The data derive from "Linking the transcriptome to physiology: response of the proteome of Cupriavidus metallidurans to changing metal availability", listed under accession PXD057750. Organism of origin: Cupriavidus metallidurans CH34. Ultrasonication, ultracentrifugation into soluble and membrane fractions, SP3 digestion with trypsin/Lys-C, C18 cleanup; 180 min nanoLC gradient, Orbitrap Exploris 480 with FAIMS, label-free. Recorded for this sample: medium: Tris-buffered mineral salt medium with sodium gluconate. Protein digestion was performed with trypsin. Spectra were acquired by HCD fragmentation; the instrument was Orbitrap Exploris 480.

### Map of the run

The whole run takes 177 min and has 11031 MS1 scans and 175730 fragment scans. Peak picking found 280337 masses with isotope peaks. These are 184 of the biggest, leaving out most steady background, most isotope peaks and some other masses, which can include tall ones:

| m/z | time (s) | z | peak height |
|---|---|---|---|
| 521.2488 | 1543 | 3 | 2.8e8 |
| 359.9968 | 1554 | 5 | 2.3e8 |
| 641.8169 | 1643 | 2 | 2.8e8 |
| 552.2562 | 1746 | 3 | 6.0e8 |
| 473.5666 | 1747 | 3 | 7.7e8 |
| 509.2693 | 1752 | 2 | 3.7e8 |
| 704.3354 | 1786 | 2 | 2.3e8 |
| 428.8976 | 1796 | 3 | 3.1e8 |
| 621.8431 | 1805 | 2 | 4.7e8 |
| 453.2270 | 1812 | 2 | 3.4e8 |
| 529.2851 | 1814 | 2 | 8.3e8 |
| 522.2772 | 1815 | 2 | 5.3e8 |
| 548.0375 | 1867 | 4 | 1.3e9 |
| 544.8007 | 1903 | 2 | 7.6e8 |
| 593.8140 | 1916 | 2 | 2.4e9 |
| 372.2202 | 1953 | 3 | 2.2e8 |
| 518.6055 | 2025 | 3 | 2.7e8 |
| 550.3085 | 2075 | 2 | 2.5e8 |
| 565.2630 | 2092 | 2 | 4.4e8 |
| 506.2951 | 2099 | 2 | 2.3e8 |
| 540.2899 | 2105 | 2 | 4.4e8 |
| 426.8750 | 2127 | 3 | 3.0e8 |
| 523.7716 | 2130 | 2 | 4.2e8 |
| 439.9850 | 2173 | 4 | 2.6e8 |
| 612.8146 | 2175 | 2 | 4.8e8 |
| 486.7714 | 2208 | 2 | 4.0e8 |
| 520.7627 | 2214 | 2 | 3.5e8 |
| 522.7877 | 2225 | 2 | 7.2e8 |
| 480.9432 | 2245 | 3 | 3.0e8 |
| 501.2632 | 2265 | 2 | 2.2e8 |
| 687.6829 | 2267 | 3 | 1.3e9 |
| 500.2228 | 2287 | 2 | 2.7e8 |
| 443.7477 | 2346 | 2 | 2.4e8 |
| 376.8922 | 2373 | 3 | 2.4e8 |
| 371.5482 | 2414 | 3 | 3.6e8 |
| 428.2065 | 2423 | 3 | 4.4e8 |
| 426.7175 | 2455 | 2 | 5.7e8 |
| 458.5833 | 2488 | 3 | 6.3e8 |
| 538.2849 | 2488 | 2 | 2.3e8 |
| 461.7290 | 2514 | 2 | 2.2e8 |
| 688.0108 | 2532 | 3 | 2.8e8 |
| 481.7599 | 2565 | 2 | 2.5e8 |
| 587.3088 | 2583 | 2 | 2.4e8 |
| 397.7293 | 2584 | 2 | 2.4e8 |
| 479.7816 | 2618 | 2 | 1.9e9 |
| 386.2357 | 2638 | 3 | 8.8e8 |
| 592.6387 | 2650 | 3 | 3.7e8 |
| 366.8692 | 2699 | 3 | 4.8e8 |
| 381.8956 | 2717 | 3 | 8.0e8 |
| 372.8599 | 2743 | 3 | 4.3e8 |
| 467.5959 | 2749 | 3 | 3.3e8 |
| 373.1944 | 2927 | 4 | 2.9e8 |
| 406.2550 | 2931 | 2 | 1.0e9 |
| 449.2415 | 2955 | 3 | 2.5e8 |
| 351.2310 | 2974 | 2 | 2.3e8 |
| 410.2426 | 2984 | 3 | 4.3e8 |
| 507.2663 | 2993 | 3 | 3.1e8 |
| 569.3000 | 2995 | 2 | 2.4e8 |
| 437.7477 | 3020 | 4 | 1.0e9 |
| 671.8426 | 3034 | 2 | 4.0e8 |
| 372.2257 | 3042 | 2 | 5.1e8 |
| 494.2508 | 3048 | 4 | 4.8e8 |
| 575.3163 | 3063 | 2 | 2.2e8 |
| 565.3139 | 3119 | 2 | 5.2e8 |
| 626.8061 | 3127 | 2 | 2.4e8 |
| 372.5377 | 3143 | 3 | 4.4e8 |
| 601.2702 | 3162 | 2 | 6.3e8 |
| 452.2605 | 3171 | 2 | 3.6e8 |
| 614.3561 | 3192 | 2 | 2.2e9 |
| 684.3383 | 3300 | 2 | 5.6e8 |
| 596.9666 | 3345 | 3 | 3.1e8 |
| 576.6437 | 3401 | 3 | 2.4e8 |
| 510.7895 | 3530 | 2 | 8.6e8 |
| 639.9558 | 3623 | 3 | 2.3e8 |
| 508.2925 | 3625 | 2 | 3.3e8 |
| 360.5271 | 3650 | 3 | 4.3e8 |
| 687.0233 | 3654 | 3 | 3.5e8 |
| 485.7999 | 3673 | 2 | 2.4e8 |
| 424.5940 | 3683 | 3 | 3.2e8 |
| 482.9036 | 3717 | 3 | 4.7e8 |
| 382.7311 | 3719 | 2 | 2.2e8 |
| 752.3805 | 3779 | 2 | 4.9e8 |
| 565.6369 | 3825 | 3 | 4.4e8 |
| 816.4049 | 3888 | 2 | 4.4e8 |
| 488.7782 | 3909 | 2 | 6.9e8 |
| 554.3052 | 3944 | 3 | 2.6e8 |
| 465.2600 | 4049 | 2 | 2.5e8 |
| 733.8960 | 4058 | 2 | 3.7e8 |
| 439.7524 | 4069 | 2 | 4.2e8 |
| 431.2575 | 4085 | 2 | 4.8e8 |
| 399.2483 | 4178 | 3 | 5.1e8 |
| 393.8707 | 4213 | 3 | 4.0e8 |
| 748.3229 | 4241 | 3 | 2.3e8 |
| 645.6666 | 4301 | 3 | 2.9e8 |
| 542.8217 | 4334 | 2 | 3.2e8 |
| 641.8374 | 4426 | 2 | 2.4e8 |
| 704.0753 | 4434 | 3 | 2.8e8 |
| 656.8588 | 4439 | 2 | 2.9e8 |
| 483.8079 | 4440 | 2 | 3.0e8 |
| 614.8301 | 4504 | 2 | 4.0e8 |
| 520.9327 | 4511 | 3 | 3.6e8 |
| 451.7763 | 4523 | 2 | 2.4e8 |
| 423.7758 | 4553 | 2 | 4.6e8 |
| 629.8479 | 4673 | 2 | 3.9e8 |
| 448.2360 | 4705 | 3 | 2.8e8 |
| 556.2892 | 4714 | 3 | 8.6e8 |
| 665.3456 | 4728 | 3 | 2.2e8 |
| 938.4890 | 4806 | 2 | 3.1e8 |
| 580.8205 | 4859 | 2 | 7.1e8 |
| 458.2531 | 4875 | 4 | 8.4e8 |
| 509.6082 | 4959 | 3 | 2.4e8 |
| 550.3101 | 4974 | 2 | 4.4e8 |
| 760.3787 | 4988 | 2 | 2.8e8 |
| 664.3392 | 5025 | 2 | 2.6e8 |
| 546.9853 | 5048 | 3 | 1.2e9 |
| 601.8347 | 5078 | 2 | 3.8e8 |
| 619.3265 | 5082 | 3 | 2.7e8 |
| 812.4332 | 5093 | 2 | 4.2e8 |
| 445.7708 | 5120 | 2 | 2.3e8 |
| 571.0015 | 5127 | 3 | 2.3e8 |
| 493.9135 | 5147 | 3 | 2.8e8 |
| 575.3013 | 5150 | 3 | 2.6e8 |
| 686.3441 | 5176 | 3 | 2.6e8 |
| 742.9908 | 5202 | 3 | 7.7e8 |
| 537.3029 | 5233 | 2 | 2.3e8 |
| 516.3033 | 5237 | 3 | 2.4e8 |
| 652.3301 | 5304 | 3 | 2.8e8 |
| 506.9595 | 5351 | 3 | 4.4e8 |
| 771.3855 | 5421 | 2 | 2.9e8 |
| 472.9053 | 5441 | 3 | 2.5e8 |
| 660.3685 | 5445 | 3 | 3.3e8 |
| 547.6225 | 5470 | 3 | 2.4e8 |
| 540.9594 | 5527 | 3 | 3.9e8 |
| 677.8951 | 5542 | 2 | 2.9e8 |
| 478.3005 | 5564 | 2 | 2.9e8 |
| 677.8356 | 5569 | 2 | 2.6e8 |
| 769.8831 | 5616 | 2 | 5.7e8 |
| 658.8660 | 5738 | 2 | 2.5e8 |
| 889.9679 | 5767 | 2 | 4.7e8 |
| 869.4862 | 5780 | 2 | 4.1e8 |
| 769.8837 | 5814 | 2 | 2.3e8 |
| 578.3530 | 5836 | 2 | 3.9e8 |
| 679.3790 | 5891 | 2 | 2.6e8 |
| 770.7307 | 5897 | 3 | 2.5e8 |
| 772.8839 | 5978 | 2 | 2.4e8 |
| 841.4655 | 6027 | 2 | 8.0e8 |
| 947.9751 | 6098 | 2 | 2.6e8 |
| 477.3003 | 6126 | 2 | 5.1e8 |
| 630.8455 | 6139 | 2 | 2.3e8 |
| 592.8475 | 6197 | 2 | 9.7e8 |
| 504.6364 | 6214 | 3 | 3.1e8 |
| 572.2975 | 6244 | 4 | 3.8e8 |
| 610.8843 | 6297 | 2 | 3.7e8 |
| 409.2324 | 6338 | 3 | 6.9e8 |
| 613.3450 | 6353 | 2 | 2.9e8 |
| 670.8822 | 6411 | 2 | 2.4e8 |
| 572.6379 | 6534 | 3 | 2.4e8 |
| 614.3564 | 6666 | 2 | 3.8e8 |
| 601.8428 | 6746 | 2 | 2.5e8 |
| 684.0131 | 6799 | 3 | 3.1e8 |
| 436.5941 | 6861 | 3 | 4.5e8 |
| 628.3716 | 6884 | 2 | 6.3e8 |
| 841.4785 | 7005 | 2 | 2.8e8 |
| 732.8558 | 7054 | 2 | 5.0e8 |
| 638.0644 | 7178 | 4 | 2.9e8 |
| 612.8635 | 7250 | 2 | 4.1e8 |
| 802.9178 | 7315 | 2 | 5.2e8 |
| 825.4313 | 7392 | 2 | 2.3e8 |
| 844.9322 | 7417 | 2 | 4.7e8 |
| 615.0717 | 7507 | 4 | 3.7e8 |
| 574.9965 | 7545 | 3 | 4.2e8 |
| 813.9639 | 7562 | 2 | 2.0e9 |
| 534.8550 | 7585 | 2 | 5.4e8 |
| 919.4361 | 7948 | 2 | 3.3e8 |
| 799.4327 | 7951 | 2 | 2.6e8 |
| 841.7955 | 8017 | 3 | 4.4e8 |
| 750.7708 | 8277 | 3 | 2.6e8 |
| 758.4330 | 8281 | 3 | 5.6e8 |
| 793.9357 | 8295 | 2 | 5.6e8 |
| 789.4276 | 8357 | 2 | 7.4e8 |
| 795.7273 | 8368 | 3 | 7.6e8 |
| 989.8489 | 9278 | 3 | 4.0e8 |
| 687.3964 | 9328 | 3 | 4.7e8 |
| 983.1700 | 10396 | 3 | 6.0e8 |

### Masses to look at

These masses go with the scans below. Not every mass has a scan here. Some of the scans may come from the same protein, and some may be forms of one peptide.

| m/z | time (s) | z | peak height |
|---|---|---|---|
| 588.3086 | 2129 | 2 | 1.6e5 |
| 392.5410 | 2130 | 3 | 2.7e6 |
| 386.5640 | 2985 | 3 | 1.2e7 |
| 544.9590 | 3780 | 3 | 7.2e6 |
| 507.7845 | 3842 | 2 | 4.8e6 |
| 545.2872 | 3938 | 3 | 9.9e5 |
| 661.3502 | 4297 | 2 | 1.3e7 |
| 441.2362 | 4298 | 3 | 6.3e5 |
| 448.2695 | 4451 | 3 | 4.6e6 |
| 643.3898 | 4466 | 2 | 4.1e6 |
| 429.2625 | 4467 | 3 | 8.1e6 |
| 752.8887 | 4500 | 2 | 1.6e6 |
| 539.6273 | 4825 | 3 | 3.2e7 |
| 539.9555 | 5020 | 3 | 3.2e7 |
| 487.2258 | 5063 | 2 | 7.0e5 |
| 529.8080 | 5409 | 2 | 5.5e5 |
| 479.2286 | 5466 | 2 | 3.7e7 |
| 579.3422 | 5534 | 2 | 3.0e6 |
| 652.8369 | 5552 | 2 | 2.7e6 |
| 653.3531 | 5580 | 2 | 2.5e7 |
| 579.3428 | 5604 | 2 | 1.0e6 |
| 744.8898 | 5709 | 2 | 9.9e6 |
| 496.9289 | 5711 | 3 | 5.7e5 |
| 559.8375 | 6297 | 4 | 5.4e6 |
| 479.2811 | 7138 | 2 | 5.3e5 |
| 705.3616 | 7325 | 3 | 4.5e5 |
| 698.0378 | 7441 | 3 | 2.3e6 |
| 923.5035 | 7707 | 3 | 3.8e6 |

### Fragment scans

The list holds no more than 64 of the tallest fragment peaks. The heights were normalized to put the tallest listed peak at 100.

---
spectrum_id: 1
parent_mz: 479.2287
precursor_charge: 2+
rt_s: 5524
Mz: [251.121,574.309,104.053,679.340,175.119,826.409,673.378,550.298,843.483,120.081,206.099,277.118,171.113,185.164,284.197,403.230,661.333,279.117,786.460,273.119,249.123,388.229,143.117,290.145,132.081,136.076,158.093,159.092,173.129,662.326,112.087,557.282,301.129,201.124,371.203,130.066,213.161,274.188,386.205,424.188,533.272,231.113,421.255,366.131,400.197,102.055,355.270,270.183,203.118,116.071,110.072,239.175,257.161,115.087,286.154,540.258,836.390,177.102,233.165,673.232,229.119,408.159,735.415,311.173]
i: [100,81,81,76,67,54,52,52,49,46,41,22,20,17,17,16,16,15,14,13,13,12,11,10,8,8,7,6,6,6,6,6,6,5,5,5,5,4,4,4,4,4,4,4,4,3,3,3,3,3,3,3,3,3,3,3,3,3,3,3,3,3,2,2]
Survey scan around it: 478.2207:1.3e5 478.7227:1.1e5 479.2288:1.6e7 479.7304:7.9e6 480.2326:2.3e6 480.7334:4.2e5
Peak assignments:
175.12  y1
290.15  y2
403.23  y3
550.30  y4
679.34  y5
826.41  y6
279.12  b2
408.16  b3
158.09  y1-17
273.12  y2-17
386.21  y3-17
533.27  y4-17
661.33  y5-18
251.12  a2
201.12  internal LD-28
229.12  internal LD
249.12  internal FE-28
277.12  internal FE
424.19  internal FEF
102.06  immonium E
104.05  immonium M
112.09  immonium R-17
120.08  immonium F
Proposed peptide: MFEFLDR, confident
Likely also present: LGLVWNVR, 2+, precursor 478.79. Ions: b2 171.11, y2 274.19, b3 284.20, y3 388.23, y4 574.31, y5 673.38, y6 786.46, y7 843.48

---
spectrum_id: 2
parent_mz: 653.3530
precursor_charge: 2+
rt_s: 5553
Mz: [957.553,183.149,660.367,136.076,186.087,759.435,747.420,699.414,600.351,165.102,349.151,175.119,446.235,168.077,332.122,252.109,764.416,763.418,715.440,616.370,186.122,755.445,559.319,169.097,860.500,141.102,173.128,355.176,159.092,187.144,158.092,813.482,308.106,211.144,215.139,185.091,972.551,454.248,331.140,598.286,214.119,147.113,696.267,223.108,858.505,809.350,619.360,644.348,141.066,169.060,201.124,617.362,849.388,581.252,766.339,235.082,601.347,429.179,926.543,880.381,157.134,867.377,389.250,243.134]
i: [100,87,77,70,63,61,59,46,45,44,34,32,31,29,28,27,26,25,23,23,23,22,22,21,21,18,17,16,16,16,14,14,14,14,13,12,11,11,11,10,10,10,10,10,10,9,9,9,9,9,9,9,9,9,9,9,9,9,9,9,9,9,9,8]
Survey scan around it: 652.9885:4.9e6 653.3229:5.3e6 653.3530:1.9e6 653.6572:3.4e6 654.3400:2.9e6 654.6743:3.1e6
Peak assignments:
175.12  y1
389.25  y3
619.36  y5
747.42  y7
860.50  y8
957.55  y9
186.09  b2
349.15  b3
601.35  y5-18
168.08  b2-18
169.06  b2-17
331.14  b3-18
332.12  b3-17
429.18  b4-17
158.09  a2
644.35  precursor-18^2
136.08  immonium Y
Proposed peptide: QGYPIGAMVTLR, confident
Likely also present: NHPTMQGTPALNVPAWVK, 3+, precursor 654.34. Ions: y1 147.11, b2 252.11, b5 581.25, y5 600.35, y6 699.41, b8 867.38, y8 926.54

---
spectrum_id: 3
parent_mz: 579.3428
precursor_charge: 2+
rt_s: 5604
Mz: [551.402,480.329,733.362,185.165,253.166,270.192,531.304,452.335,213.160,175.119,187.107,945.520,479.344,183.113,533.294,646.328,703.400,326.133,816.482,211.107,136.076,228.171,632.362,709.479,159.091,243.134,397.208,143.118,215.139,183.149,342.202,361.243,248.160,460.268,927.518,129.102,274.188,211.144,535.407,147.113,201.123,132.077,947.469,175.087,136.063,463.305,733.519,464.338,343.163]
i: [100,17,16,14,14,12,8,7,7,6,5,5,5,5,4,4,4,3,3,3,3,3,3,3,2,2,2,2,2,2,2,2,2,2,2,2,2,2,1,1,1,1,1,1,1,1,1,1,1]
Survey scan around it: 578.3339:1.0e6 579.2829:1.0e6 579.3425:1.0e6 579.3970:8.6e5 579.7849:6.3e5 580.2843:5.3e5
Peak assignments:
147.11  y1
248.16  y2
361.24  y3
533.29  y5
632.36  y6
703.40  y7
816.48  y8
945.52  y9
213.16  b2
342.20  b3
129.10  y1-18
927.52  y9-18
185.17  a2
Proposed peptide: VIELAVGDLTK, confident

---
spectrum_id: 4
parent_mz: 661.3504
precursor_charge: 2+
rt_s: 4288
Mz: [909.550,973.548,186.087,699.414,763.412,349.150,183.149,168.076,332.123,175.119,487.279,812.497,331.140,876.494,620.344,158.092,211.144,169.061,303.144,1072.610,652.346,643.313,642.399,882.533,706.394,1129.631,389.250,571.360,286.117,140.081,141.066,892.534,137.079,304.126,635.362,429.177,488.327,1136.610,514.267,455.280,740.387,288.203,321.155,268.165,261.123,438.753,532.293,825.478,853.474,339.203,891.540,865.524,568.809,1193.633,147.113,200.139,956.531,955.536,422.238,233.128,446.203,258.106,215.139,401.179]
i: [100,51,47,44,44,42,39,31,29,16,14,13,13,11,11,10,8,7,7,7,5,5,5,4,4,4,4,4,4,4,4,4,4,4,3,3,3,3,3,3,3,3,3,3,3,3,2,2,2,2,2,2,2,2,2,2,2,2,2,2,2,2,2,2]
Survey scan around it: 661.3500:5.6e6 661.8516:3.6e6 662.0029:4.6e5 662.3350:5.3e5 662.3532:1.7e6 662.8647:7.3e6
Compared with scan 2, the neutral mass is about 15.99 Da heavier. Shared peaks include scan 2's b2, b3, y1 and y3. Moved by the same mass: scan 2's y7 to 763.41, y8 to 876.49, y9 to 973.55.
Peak assignments:
175.12  y1
288.20  y2
389.25  y3
706.39  y6
763.41  y7
876.49  y8
438.75  y8^2
973.55  y9
487.28  y9^2
1136.61  y10
568.81  y10^2
1193.63  y11
186.09  b2
349.15  b3
446.20  b4
699.41  y7-64
812.50  y8-64
909.55  y9-64
955.54  y9-18
956.53  y9-17
455.28  y9-64^2
1072.61  y10-64
1129.63  y11-64
168.08  b2-18
169.06  b2-17
331.14  b3-18
332.12  b3-17
429.18  b4-17
158.09  a2
321.16  a3
652.35  precursor-18^2
183.15  internal PI-28
211.14  internal PI
215.14  internal TL
233.13  internal YP-28
261.12  internal YP
268.17  internal PIG
339.20  internal PIGA
Proposed peptide: QGYPIGAM[Oxidation]VTLR, confident

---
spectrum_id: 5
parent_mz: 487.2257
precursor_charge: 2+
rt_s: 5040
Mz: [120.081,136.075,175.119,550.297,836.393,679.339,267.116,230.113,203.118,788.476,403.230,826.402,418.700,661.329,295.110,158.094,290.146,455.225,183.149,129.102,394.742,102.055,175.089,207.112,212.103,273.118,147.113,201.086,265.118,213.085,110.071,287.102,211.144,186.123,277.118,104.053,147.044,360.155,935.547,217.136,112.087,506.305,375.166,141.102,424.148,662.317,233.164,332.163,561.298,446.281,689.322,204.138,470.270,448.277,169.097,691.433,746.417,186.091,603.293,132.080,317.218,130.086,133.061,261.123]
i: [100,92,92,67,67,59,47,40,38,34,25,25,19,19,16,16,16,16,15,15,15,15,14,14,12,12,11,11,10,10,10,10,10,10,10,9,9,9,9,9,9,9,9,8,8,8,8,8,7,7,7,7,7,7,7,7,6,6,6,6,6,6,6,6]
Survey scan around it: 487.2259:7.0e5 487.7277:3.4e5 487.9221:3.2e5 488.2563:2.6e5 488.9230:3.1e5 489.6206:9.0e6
Against scan 1, this peptide measures about 15.99 Da heavier. The peaks in common include that scan's y1, y2, y3, y4, y5 and y6. Moved by the same mass: scan 1's b2 to 295.11.
Peak assignments:
175.12  y1
290.15  y2
403.23  y3
550.30  y4
679.34  y5
826.40  y6
295.11  b2
158.09  y1-17
273.12  y2-17
661.33  y5-18
662.32  y5-17
360.16  b3-64
267.12  a2
455.23  precursor-64^2
277.12  internal FE
102.06  immonium E
104.05  immonium M
112.09  immonium R-17
120.08  immonium F
Proposed peptide: M[Oxidation]FEFLDR, confident

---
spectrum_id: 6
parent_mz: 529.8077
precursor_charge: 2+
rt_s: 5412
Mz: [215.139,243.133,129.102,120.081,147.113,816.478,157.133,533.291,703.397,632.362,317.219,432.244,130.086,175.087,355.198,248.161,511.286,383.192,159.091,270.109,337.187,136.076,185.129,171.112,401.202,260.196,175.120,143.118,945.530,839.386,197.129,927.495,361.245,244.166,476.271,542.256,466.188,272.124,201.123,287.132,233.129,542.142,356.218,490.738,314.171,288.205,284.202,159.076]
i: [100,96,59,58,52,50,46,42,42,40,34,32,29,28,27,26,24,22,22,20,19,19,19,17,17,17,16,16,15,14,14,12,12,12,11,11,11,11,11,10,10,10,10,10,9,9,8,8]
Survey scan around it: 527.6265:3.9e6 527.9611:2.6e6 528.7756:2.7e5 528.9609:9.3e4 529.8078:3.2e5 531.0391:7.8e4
Against scan 3, this peptide measures about 99.07 Da lighter. Recurring here: scan 3's y1, y2, y3, y5, y6, y7, y8 and y9. Shifted by that mass: scan 3's b3 to 243.13 (b2 here).
Peak assignments:
147.11  y1
248.16  y2
361.25  y3
476.27  y4
533.29  y5
632.36  y6
703.40  y7
816.48  y8
945.53  y9
243.13  b2
356.22  b3
129.10  y1-18
130.09  y1-17
215.14  a2
143.12  internal AV-28
157.13  internal LA-28
171.11  internal AV
185.13  internal LA
272.12  internal VGD
314.17  internal ELA
Proposed peptide: IELAVGDLTK, confident

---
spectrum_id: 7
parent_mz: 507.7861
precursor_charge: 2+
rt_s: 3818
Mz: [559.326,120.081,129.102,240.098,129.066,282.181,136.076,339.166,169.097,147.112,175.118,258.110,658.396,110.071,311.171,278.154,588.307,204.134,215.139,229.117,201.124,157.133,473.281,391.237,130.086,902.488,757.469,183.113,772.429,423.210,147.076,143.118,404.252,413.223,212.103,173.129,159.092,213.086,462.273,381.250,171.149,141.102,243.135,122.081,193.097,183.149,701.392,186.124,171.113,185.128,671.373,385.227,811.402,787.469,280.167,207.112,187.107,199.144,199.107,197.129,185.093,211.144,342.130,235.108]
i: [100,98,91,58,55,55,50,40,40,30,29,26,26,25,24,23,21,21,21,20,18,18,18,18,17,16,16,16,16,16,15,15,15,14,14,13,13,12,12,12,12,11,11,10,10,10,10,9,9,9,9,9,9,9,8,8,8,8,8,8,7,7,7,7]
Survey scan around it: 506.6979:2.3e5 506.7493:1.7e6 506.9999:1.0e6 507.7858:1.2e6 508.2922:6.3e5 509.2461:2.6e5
Peak assignments:
147.11  y1
278.15  y2
391.24  y3
462.27  y4
559.33  y5
280.17  y5^2
658.40  y6
757.47  y7
258.11  b2
129.10  y1-18
130.09  y1-17
240.10  b2-18
339.17  b3-18
282.18  internal PAL
381.25  internal VPAL
413.22  internal PALM
Proposed peptide: EQVVPALMK, confident

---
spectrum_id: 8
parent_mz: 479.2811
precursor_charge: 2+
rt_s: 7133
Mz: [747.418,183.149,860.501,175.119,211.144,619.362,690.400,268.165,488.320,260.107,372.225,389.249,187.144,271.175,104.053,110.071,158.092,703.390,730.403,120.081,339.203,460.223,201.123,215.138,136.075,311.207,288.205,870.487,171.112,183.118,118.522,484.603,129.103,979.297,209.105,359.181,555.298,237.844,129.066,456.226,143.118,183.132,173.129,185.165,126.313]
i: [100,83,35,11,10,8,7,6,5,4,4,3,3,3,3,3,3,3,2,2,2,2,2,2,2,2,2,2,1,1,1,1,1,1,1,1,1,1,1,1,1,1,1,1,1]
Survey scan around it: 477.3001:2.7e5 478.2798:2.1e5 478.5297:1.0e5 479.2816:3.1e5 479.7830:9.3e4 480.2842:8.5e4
Relative to scan 2, this peptide measures about 348.14 Da lighter. The peaks in common include that scan's y1, y3, y5, y7 and y8.
Peak assignments:
175.12  y1
288.21  y2
389.25  y3
488.32  y4
619.36  y5
690.40  y6
747.42  y7
860.50  y8
211.14  b2
268.17  b3
339.20  b4
158.09  y1-17
271.18  y2-17
372.23  y3-17
183.15  a2
311.21  a4
129.07  internal GA
143.12  internal IG-28
171.11  internal IG
173.13  internal VT-28
187.14  internal TL-28
201.12  internal VT
215.14  internal TL
260.11  internal GAM
104.05  immonium M
Proposed peptide: PIGAMVTLR, confident

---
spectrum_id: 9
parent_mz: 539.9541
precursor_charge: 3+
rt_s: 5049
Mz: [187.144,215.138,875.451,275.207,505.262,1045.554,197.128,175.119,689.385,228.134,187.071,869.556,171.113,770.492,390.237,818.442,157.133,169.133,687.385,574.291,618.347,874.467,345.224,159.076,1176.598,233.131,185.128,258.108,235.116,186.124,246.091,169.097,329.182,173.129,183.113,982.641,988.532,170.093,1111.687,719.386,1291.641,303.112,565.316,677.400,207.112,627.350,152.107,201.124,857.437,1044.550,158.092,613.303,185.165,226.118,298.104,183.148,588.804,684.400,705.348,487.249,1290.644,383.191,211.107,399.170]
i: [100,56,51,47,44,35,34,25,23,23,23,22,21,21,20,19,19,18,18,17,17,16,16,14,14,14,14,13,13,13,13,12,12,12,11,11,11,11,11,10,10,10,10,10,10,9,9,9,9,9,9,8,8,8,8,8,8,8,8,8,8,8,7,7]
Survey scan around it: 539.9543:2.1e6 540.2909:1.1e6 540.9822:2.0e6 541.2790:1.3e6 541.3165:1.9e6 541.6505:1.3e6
Peak assignments:
275.21  y2
390.24  y3
505.26  y4
618.35  y5
689.39  y6
875.45  y8
988.53  y9
1045.55  y10
1176.60  y11
588.80  y11^2
1290.64  y12
215.14  b2
487.25  y4-18
857.44  y8-18
197.13  b2-18
613.30  b6-17
187.14  a2
157.13  internal AI-28
159.08  internal GE-28
171.11  internal GL
185.13  internal AI
187.07  internal GE
228.13  internal LN
246.09  internal NM
258.11  internal GEA
303.11  internal NMG
329.18  internal TLN
1291.64  y12 13C
Proposed peptide: ITLNMGLGEAIN[Deamidated]DKK, confident

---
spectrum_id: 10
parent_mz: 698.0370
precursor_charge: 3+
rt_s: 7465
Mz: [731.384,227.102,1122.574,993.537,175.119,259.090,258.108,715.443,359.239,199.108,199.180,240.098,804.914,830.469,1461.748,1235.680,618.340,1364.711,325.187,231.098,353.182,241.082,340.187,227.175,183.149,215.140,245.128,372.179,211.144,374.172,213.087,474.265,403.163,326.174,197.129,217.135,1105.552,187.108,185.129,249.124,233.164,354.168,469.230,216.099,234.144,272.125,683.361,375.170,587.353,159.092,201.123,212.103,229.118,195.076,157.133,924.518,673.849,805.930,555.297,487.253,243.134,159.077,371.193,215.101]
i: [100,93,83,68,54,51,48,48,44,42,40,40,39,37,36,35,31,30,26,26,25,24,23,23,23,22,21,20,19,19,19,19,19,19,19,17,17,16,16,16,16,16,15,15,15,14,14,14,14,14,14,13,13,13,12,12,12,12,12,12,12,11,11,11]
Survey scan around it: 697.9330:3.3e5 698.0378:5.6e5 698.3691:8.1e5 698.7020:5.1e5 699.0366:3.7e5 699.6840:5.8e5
Peak assignments:
175.12  y1
359.24  y3
474.27  y4
587.35  y5
715.44  y6
830.47  y7
993.54  y8
1122.57  y9
1235.68  y10
618.34  y10^2
1364.71  y11
1461.75  y12
731.38  y12^2
804.91  y13^2
258.11  b2
371.19  b3
1105.55  y9-17
673.85  y11-18^2
240.10  b2-18
241.08  b2-17
353.18  b3-18
354.17  b3-17
157.13  internal AL-28
185.13  internal AL
199.11  internal PE-28
199.18  internal II-28
201.12  internal ID-28
215.14  internal EI-28
217.14  internal FP-28
227.10  internal PE
227.18  internal II
229.12  internal ID
243.13  internal EI
245.13  internal FP
340.19  internal PEI
372.18  internal EIE
374.17  internal FPE
469.23  internal PEIE
487.25  internal IFPE
Proposed peptide: EQIIFPEIEYDKIDALR, confident

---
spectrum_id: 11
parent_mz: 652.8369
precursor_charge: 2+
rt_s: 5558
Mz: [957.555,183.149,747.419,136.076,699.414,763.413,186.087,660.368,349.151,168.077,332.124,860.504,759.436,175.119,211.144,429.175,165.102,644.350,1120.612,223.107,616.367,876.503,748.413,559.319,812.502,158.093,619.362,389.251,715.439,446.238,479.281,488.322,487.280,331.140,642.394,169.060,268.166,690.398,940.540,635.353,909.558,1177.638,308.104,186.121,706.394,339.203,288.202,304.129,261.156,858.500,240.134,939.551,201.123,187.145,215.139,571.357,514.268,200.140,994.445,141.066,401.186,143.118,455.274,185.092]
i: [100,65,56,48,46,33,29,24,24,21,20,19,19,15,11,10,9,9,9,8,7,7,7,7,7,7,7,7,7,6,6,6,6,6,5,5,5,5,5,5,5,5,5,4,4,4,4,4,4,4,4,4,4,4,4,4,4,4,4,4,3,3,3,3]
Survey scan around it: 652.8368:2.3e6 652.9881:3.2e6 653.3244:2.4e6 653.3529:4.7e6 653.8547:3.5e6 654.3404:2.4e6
Against scan 4, this peptide measures about 17.03 Da lighter. Shared peaks include scan 4's y1, y2, y3, y6, y7, y8 and y9^2. Moved by the same mass: scan 4's b2 to 169.06, b3 to 332.12, b4 to 429.18.
Peak assignments:
175.12  y1
288.20  y2
389.25  y3
488.32  y4
635.35  y5
706.39  y6
763.41  y7
876.50  y8
487.28  y9^2
169.06  b2
332.12  b3
429.18  b4
158.09  y1-17
571.36  y5-64
642.39  y6-64
699.41  y7-64
812.50  y8-64
858.50  y8-18
909.56  y9-64
141.07  a2
304.13  a3
268.17  internal PIG
339.20  internal PIGA
136.08  immonium Y
Proposed peptide: [Gln->pyro-Glu]-QGYPIGAM[Oxidation]VTLR, confident

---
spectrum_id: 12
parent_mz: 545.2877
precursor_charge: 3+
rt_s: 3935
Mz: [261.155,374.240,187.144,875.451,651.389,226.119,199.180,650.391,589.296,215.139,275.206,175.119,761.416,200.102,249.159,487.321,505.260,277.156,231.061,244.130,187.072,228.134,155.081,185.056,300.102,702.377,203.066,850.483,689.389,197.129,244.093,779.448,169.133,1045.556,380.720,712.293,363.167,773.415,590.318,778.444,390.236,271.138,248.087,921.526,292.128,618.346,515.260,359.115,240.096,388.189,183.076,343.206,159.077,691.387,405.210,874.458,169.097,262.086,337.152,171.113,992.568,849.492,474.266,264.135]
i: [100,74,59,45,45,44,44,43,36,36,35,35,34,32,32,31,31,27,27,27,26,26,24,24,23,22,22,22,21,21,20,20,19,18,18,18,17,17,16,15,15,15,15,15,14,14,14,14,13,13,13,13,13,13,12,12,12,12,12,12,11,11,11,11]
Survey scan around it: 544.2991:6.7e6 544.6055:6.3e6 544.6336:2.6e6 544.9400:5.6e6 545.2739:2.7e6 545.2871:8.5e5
Relative to scan 9, the neutral mass is about 16.00 Da heavier. The peaks in common include scan 9's b2, y2, y3, y4, y5, y6, y8 and y10.
Peak assignments:
275.21  y2
390.24  y3
505.26  y4
618.35  y5
689.39  y6
875.45  y8
1045.56  y10
215.14  b2
589.30  b5
244.13  y4-18^2
197.13  b2-18
187.14  a2
228.13  internal GLG
Proposed peptide: ITLNM[Oxidation]GLGEAIN[Deamidated]DKK, confident

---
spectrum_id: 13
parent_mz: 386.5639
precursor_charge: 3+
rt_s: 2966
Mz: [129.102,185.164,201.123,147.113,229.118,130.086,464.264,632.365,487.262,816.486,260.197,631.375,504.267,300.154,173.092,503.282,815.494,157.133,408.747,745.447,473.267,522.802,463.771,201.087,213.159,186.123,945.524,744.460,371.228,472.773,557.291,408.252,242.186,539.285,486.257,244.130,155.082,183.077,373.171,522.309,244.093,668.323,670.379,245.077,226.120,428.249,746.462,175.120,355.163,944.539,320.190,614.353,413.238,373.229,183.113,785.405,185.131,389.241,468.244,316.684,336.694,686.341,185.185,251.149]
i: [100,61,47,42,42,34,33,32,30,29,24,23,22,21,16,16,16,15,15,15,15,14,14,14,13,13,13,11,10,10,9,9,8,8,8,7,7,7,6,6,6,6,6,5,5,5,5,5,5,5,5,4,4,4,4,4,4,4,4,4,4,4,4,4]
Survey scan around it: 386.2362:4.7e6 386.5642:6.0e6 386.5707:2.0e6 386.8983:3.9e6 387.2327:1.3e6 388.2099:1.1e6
The same neutral mass as scan 3, at another charge, but 44 min earlier. Recurring here: scan 3's b2, y1, y6, y8 and y9.
Peak assignments:
147.11  y1
632.37  y6
316.68  y6^2
816.49  y8
408.75  y8^2
945.52  y9
473.27  y9^2
213.16  b2
129.10  y1-18
130.09  y1-17
614.35  y6-18
464.26  y9-18^2
185.16  a2
413.24  internal ELAV
Proposed peptide: VIELAVGDLTK, leaning; or VIEALVGDLTK, doubtful; or VIELAVGDTLK, doubtful

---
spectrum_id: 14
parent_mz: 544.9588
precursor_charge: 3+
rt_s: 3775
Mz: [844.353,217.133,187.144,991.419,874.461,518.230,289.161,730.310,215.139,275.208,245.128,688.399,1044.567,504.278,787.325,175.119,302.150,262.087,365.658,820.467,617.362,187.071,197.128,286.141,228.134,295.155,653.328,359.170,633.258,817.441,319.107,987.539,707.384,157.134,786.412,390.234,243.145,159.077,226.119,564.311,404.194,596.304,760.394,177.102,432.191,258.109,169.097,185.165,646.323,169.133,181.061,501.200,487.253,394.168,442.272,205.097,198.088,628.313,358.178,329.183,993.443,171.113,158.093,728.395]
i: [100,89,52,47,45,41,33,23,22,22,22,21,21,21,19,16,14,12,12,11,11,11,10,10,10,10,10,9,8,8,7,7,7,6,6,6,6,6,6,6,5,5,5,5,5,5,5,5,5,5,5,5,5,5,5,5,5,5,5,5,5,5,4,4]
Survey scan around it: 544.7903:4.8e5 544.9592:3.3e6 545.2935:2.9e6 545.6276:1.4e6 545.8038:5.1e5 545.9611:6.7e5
Relative to scan 12, the neutral mass is about 0.99 Da lighter. The peaks in common include that scan's b2, y2 and y3. Moved by the same mass: scan 12's y4 to 504.28, y5 to 617.36, y6 to 688.40, y8 to 874.46, y10 to 1044.57.
Peak assignments:
275.21  y2
390.23  y3
504.28  y4
617.36  y5
688.40  y6
817.44  y7
874.46  y8
987.54  y9
1044.57  y10
596.30  y11^2
653.33  y12^2
760.39  y14^2
215.14  b2
646.32  b6
487.25  y4-17
728.40  y14-64^2
197.13  b2-18
628.31  b6-18
187.14  a2
228.13  internal GLG
258.11  internal GEA
319.11  internal NM[Oxidation]G
329.18  internal TLN
432.19  internal LNM[Oxidation]G
Proposed peptide: ITLNM[Oxidation]GLGEAINDKK, confident

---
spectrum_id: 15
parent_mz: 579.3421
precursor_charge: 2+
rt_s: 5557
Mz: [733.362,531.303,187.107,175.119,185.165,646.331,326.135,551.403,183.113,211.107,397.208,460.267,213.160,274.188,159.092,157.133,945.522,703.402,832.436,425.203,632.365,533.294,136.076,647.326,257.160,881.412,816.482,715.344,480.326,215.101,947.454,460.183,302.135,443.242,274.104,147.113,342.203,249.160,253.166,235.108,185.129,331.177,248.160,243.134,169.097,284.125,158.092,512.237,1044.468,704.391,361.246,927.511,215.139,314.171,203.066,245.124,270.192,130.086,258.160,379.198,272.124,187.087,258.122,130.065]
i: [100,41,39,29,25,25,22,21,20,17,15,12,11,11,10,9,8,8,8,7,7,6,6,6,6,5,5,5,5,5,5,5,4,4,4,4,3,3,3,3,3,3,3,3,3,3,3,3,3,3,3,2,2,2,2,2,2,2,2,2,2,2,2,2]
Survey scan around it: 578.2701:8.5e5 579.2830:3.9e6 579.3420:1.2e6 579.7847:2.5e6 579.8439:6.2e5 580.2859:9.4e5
Same precursor as scan 3. The peaks in common include that scan's y1, y2, y3, y5, y6, y7, y8 and y9.
Peak assignments:
147.11  y1
248.16  y2
361.25  y3
533.29  y5
632.37  y6
703.40  y7
816.48  y8
945.52  y9
213.16  b2
342.20  b3
130.09  y1-17
927.51  y9-18
185.17  a2
Proposed peptide: VIELAVGDLTK, fairly confident

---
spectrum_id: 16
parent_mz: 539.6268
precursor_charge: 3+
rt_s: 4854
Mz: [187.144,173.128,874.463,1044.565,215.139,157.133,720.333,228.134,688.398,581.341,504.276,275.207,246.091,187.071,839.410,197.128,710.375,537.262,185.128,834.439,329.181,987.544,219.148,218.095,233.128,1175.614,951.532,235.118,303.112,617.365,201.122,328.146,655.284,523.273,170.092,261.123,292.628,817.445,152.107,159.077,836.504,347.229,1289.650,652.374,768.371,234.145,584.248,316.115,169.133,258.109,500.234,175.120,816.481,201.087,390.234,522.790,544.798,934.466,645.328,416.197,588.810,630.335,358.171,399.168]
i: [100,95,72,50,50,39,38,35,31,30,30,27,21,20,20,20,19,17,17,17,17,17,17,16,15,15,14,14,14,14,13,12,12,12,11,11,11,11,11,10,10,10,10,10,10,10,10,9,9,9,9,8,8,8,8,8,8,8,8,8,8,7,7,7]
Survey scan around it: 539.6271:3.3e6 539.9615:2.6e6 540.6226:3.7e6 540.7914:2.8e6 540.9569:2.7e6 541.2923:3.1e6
Relative to scan 9, the neutral mass is about 0.98 Da lighter. Recurring here: scan 9's b2, y2 and y3. Shifted by that mass: scan 9's y4 to 504.28, y5 to 617.37, y6 to 688.40, y8 to 874.46, y9 to 987.54.
Peak assignments:
275.21  y2
390.23  y3
504.28  y4
617.37  y5
688.40  y6
817.45  y7
874.46  y8
987.54  y9
1044.57  y10
522.79  y10^2
1175.61  y11
1289.65  y12
645.33  y12^2
215.14  b2
197.13  b2-18
187.14  a2
228.13  internal GLG
258.11  internal GEA
303.11  internal NMG
329.18  internal TLN
358.17  internal NDK
416.20  internal LNMG
Proposed peptide: ITLNMGLGEAINDKK, confident

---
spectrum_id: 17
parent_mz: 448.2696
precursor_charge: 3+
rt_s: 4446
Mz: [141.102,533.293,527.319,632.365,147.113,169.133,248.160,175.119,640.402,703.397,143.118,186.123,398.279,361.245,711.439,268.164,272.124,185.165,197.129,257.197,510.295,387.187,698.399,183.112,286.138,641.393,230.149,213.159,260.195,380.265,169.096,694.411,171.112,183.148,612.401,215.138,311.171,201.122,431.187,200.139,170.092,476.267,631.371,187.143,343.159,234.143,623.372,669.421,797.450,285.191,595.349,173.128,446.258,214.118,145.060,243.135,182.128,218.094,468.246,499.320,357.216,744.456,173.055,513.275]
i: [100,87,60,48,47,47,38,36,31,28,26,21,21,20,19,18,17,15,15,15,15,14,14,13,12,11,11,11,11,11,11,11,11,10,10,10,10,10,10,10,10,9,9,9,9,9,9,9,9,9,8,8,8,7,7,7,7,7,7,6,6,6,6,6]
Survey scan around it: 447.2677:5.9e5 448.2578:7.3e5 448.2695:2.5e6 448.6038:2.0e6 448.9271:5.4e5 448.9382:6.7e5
Against scan 3, this peptide measures about 185.12 Da heavier. The peaks in common include that scan's y1, y2, y3, y5, y6 and y7. Moved by the same mass: that scan's b2 to 398.28 (b3 here), b3 to 527.32 (b4 here).
Peak assignments:
147.11  y1
248.16  y2
361.25  y3
476.27  y4
533.29  y5
632.37  y6
703.40  y7
186.12  b1
285.19  b2
398.28  b3
527.32  b4
640.40  b5
711.44  b6
230.15  y2-18
268.16  b2-17
380.27  b3-18
510.30  b4-17
623.37  b5-17
694.41  b6-17
257.20  a2
499.32  a4
143.12  internal AV-28
145.06  internal GD-28
171.11  internal AV
173.06  internal GD
185.17  internal VI-28
187.14  internal LT-28
197.13  internal LT-18
213.16  internal VI
215.14  internal LT
243.14  internal IE
272.12  internal VGD
286.14  internal GDL
343.16  internal AVGD
387.19  internal GDLT
Proposed peptide: [Carbamidomethyl]-KVIELAVGDLTK, tentative; or K[Carbamidomethyl]VIELAVGDLTK, tentative

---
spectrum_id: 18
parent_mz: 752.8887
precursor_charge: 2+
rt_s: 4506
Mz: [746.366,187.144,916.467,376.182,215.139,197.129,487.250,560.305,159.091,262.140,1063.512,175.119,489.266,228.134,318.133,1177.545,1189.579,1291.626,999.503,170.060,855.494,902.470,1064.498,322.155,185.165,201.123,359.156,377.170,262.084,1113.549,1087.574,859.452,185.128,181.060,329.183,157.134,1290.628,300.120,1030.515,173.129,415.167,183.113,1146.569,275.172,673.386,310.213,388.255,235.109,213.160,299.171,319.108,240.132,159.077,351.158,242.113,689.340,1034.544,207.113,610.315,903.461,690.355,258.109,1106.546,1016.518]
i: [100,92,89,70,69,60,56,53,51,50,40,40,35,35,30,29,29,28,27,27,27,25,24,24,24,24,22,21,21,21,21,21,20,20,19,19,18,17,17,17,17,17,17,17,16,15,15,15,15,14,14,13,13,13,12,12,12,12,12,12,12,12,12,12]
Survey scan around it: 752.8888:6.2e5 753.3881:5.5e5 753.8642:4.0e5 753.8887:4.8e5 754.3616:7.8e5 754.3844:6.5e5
Compared with scan 14, this peptide measures about 128.09 Da lighter. Recurring here: that scan's b2. Moved by the same mass: that scan's y3 to 262.14 (y2 here), y4 to 376.18 (y3 here), y5 to 489.27 (y4 here), y6 to 560.31 (y5 here), y7 to 689.34 (y6 here).
Peak assignments:
262.14  y2
376.18  y3
489.27  y4
560.31  y5
689.34  y6
746.37  y7
859.45  y8
916.47  y9
1063.51  y10
1177.55  y11
1290.63  y12
215.14  b2
1016.52  b10
359.16  y3-17
999.50  y10-64
1113.55  y11-64
197.13  b2-18
310.21  b3-18
187.14  a2
157.13  internal AI-28
185.13  internal AI
228.13  internal LN
258.11  internal GEA
262.08  internal NM[Oxidation]
299.17  internal AIN
319.11  internal NM[Oxidation]G
329.18  internal TLN
1291.63  y12 13C
Proposed peptide: ITLNM[Oxidation]GLGEAINDK, confident

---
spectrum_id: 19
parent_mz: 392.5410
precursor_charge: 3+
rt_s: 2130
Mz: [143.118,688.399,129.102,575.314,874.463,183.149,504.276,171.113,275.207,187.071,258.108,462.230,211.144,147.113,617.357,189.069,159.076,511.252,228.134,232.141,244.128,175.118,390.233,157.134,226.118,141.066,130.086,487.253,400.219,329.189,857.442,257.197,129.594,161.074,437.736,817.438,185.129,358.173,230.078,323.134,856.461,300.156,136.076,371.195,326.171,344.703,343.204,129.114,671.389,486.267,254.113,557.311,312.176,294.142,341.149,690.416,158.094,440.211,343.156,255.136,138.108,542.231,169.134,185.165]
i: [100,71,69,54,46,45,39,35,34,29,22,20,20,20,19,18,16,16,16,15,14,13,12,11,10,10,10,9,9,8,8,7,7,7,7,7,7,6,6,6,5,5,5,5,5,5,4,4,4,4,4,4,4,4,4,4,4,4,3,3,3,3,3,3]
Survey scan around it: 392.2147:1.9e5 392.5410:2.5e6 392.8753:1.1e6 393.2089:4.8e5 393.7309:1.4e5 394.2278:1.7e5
Relative to scan 16, the neutral mass is about 441.26 Da lighter. The peaks in common include scan 16's y2, y3, y4, y5, y6, y7 and y8.
Peak assignments:
147.11  y1
275.21  y2
138.11  y2^2
390.23  y3
504.28  y4
617.36  y5
688.40  y6
344.70  y6^2
817.44  y7
874.46  y8
437.74  y8^2
189.07  b2
129.10  y1-18
130.09  y1-17
257.20  y2-18
129.59  y2-17^2
486.27  y4-18
487.25  y4-17
244.13  y4-17^2
400.22  y7-18^2
856.46  y8-18
857.44  y8-17
161.07  a2
228.13  internal GLG
258.11  internal GEA
300.16  internal LGE
358.17  internal NDK
371.20  internal LGEA
Proposed peptide: MGLGEAINDKK, confident

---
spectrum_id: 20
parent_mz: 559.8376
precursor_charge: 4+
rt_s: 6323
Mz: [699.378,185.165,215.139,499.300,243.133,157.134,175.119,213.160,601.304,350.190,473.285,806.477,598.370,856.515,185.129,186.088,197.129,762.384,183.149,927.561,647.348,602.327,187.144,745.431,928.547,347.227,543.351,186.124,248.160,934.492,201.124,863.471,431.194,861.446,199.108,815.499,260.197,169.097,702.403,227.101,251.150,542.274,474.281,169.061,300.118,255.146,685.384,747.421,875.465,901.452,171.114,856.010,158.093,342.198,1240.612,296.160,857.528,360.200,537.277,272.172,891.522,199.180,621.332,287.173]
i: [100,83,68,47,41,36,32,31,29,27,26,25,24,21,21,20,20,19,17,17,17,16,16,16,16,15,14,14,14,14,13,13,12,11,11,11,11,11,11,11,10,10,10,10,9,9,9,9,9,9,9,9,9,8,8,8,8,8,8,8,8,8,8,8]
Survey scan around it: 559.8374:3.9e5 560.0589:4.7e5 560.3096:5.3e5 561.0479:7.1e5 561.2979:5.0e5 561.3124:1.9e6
Compared with scan 3, this peptide measures about 1078.65 Da heavier. The peaks in common include scan 3's b2, b3 and y2.
Peak assignments:
248.16  y2
347.23  y3
543.35  y5
856.52  y8
927.56  y9
806.48  y15^2
856.01  y16^2
891.52  y17^2
213.16  b2
342.20  b3
215.14  y4-17^2
185.17  a2
Proposed peptide: VIELAVGDLTK[Carbamidomethyl]IAGQKPVVTK, leaning

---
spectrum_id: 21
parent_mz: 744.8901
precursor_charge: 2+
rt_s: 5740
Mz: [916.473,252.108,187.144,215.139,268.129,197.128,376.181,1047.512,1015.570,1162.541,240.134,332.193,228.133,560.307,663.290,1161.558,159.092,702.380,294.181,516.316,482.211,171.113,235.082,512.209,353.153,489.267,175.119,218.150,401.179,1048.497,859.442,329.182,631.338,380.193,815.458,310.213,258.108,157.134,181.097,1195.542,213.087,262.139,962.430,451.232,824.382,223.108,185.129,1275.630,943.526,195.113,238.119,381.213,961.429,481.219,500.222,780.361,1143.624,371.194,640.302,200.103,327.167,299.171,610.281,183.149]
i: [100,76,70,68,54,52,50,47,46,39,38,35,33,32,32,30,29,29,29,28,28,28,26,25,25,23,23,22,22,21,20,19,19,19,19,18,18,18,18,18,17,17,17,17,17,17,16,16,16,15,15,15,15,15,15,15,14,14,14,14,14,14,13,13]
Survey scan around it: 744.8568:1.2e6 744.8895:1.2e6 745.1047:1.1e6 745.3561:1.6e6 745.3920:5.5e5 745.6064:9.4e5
Compared with scan 18, this peptide measures about 16.00 Da lighter. Shared peaks include scan 18's b2, y2, y3, y4, y5 and y9. Moved by the same mass: scan 18's y10 to 1047.51, y11 to 1161.56.
Peak assignments:
262.14  y2
376.18  y3
489.27  y4
560.31  y5
916.47  y9
1047.51  y10
1161.56  y11
215.14  b2
197.13  b2-18
310.21  b3-18
187.14  a2
228.13  internal GLG
258.11  internal GEA
299.17  internal AIN
329.18  internal TLN
371.19  internal LGEA
Proposed peptide: ITLNMGLGEAINDK, confident

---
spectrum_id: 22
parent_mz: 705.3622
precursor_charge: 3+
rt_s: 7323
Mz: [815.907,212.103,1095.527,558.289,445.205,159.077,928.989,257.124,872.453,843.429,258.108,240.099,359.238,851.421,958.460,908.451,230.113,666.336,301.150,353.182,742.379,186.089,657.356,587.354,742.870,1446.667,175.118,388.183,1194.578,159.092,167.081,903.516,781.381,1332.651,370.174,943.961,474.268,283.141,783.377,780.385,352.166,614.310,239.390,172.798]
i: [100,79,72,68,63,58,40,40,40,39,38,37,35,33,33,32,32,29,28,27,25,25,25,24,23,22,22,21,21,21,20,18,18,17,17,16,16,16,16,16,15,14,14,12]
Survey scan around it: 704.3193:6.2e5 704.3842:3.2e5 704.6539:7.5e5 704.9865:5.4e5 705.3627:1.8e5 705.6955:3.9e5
Relative to scan 10, the neutral mass is about 21.98 Da heavier. The peaks in common include that scan's b2, y1, y3, y4 and y5. Shifted by that mass, divided by the ion's charge: scan 10's y12^2 to 742.38, y13^2 to 815.91.
Peak assignments:
175.12  y1
359.24  y3
474.27  y4
587.35  y5
742.38  y12^2
815.91  y13^2
872.45  y14^2
928.99  y15^2
258.11  b2
240.10  b2-18
353.18  b3-18
614.31  b5-17
230.11  a2
Proposed peptide: EQIIFPEIEYDKIDALR with a sodium ion in place of a proton (+21.982 Da) (unlocalised), fairly confident

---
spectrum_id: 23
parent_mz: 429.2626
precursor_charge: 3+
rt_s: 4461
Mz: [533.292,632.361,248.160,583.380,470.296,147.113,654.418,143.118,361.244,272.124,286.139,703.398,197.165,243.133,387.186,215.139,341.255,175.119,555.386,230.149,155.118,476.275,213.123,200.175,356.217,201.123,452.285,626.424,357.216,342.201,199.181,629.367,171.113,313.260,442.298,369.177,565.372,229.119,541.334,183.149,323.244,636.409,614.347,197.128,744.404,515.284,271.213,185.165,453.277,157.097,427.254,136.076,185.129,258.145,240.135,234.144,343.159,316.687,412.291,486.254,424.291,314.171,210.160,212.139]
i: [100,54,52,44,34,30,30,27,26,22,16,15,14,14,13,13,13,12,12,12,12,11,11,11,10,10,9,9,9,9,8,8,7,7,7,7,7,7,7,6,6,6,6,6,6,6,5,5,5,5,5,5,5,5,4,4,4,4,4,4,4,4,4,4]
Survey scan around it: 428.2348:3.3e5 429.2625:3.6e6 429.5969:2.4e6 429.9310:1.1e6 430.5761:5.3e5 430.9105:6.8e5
Compared with scan 3, the neutral mass is about 128.09 Da heavier. Recurring here: that scan's y1, y2, y3, y5, y6 and y7. Moved by the same mass: that scan's b2 to 341.26 (b3 here), b3 to 470.30 (b4 here).
Peak assignments:
147.11  y1
248.16  y2
361.24  y3
476.28  y4
533.29  y5
632.36  y6
316.69  y6^2
703.40  y7
341.26  b3
470.30  b4
583.38  b5
654.42  b6
230.15  y2-18
515.28  y5-18
258.15  y5-18^2
614.35  y6-18
210.16  b2-18
323.24  b3-18
452.29  b4-18
565.37  b5-18
636.41  b6-18
200.18  a2
313.26  a3
555.39  a5
626.42  a6
143.12  internal AV-28
157.10  internal VG
171.11  internal AV
185.13  internal LA
197.13  internal LT-18
201.12  internal DL-28
215.14  internal LT
229.12  internal DL
243.13  internal IE
272.12  internal VGD
286.14  internal GDL
314.17  internal ELA
342.20  internal VIE
343.16  internal AVGD
356.22  internal IEL
387.19  internal GDLT
427.25  internal IELA
Proposed peptide: KVIELAVGDLTK, confident

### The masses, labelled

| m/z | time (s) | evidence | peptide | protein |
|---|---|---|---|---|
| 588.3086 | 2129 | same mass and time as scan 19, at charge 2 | MGLGEAINDKK | rplE |
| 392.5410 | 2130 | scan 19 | MGLGEAINDKK | rplE |
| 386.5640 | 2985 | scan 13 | VIELAVGDLTK (uncertain) | rplE, if the peptide is right |
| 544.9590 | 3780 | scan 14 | ITLNM[Oxidation]GLGEAINDKK | rplE |
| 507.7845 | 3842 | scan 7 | EQVVPALMK | rplE |
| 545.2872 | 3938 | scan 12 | ITLNM[Oxidation]GLGEAIN[Deamidated]DKK | rplE |
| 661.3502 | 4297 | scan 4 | QGYPIGAM[Oxidation]VTLR | rplE |
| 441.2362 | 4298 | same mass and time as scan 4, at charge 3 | QGYPIGAM[Oxidation]VTLR | rplE |
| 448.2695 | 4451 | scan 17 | [Carbamidomethyl]-KVIELAVGDLTK (site uncertain) | rplE |
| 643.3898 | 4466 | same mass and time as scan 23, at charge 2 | KVIELAVGDLTK | rplE |
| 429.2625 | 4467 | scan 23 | KVIELAVGDLTK | rplE |
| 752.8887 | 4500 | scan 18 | ITLNM[Oxidation]GLGEAINDK | rplE |
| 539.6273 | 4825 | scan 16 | ITLNMGLGEAINDKK | rplE |
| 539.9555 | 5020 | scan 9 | ITLNMGLGEAIN[Deamidated]DKK | rplE |
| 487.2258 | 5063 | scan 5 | M[Oxidation]FEFLDR | rplE |
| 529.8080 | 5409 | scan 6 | IELAVGDLTK | rplE |
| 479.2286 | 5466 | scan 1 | MFEFLDR | rplE |
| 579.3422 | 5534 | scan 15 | VIELAVGDLTK | rplE |
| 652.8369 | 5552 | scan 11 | [Gln->pyro-Glu]-QGYPIGAM[Oxidation]VTLR | rplE |
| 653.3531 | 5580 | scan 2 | QGYPIGAMVTLR | rplE |
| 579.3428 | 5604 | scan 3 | VIELAVGDLTK | rplE |
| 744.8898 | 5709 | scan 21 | ITLNMGLGEAINDK | rplE |
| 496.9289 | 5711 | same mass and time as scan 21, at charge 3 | ITLNMGLGEAINDK | rplE |
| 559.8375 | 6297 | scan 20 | VIELAVGDLTK[Carbamidomethyl]IAGQKPVVTK (uncertain) | rplE, if the peptide is right |
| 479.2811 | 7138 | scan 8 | PIGAMVTLR | rplE |
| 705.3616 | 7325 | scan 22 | EQIIFPEIEYDKIDALR with a sodium ion in place of a proton (+21.982 Da) (unlocalised) | rplE |
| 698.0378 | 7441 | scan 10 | EQIIFPEIEYDKIDALR | rplE |
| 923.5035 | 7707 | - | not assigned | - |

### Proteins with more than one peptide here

- Scans 1, 2, 3, 4, 5, 6, 7, 8, 9, 10, 11, 12, 14, 15, 16, 17, 18, 19, 21, 22 and 23: 11 peptides of Large ribosomal subunit protein uL5 (rplE, Q1LI49). These scans cover residues 11-19, 35-60, 82-93, 97-103 and 135-151 of its 180 residues. Scans 13 and 20 may belong here too.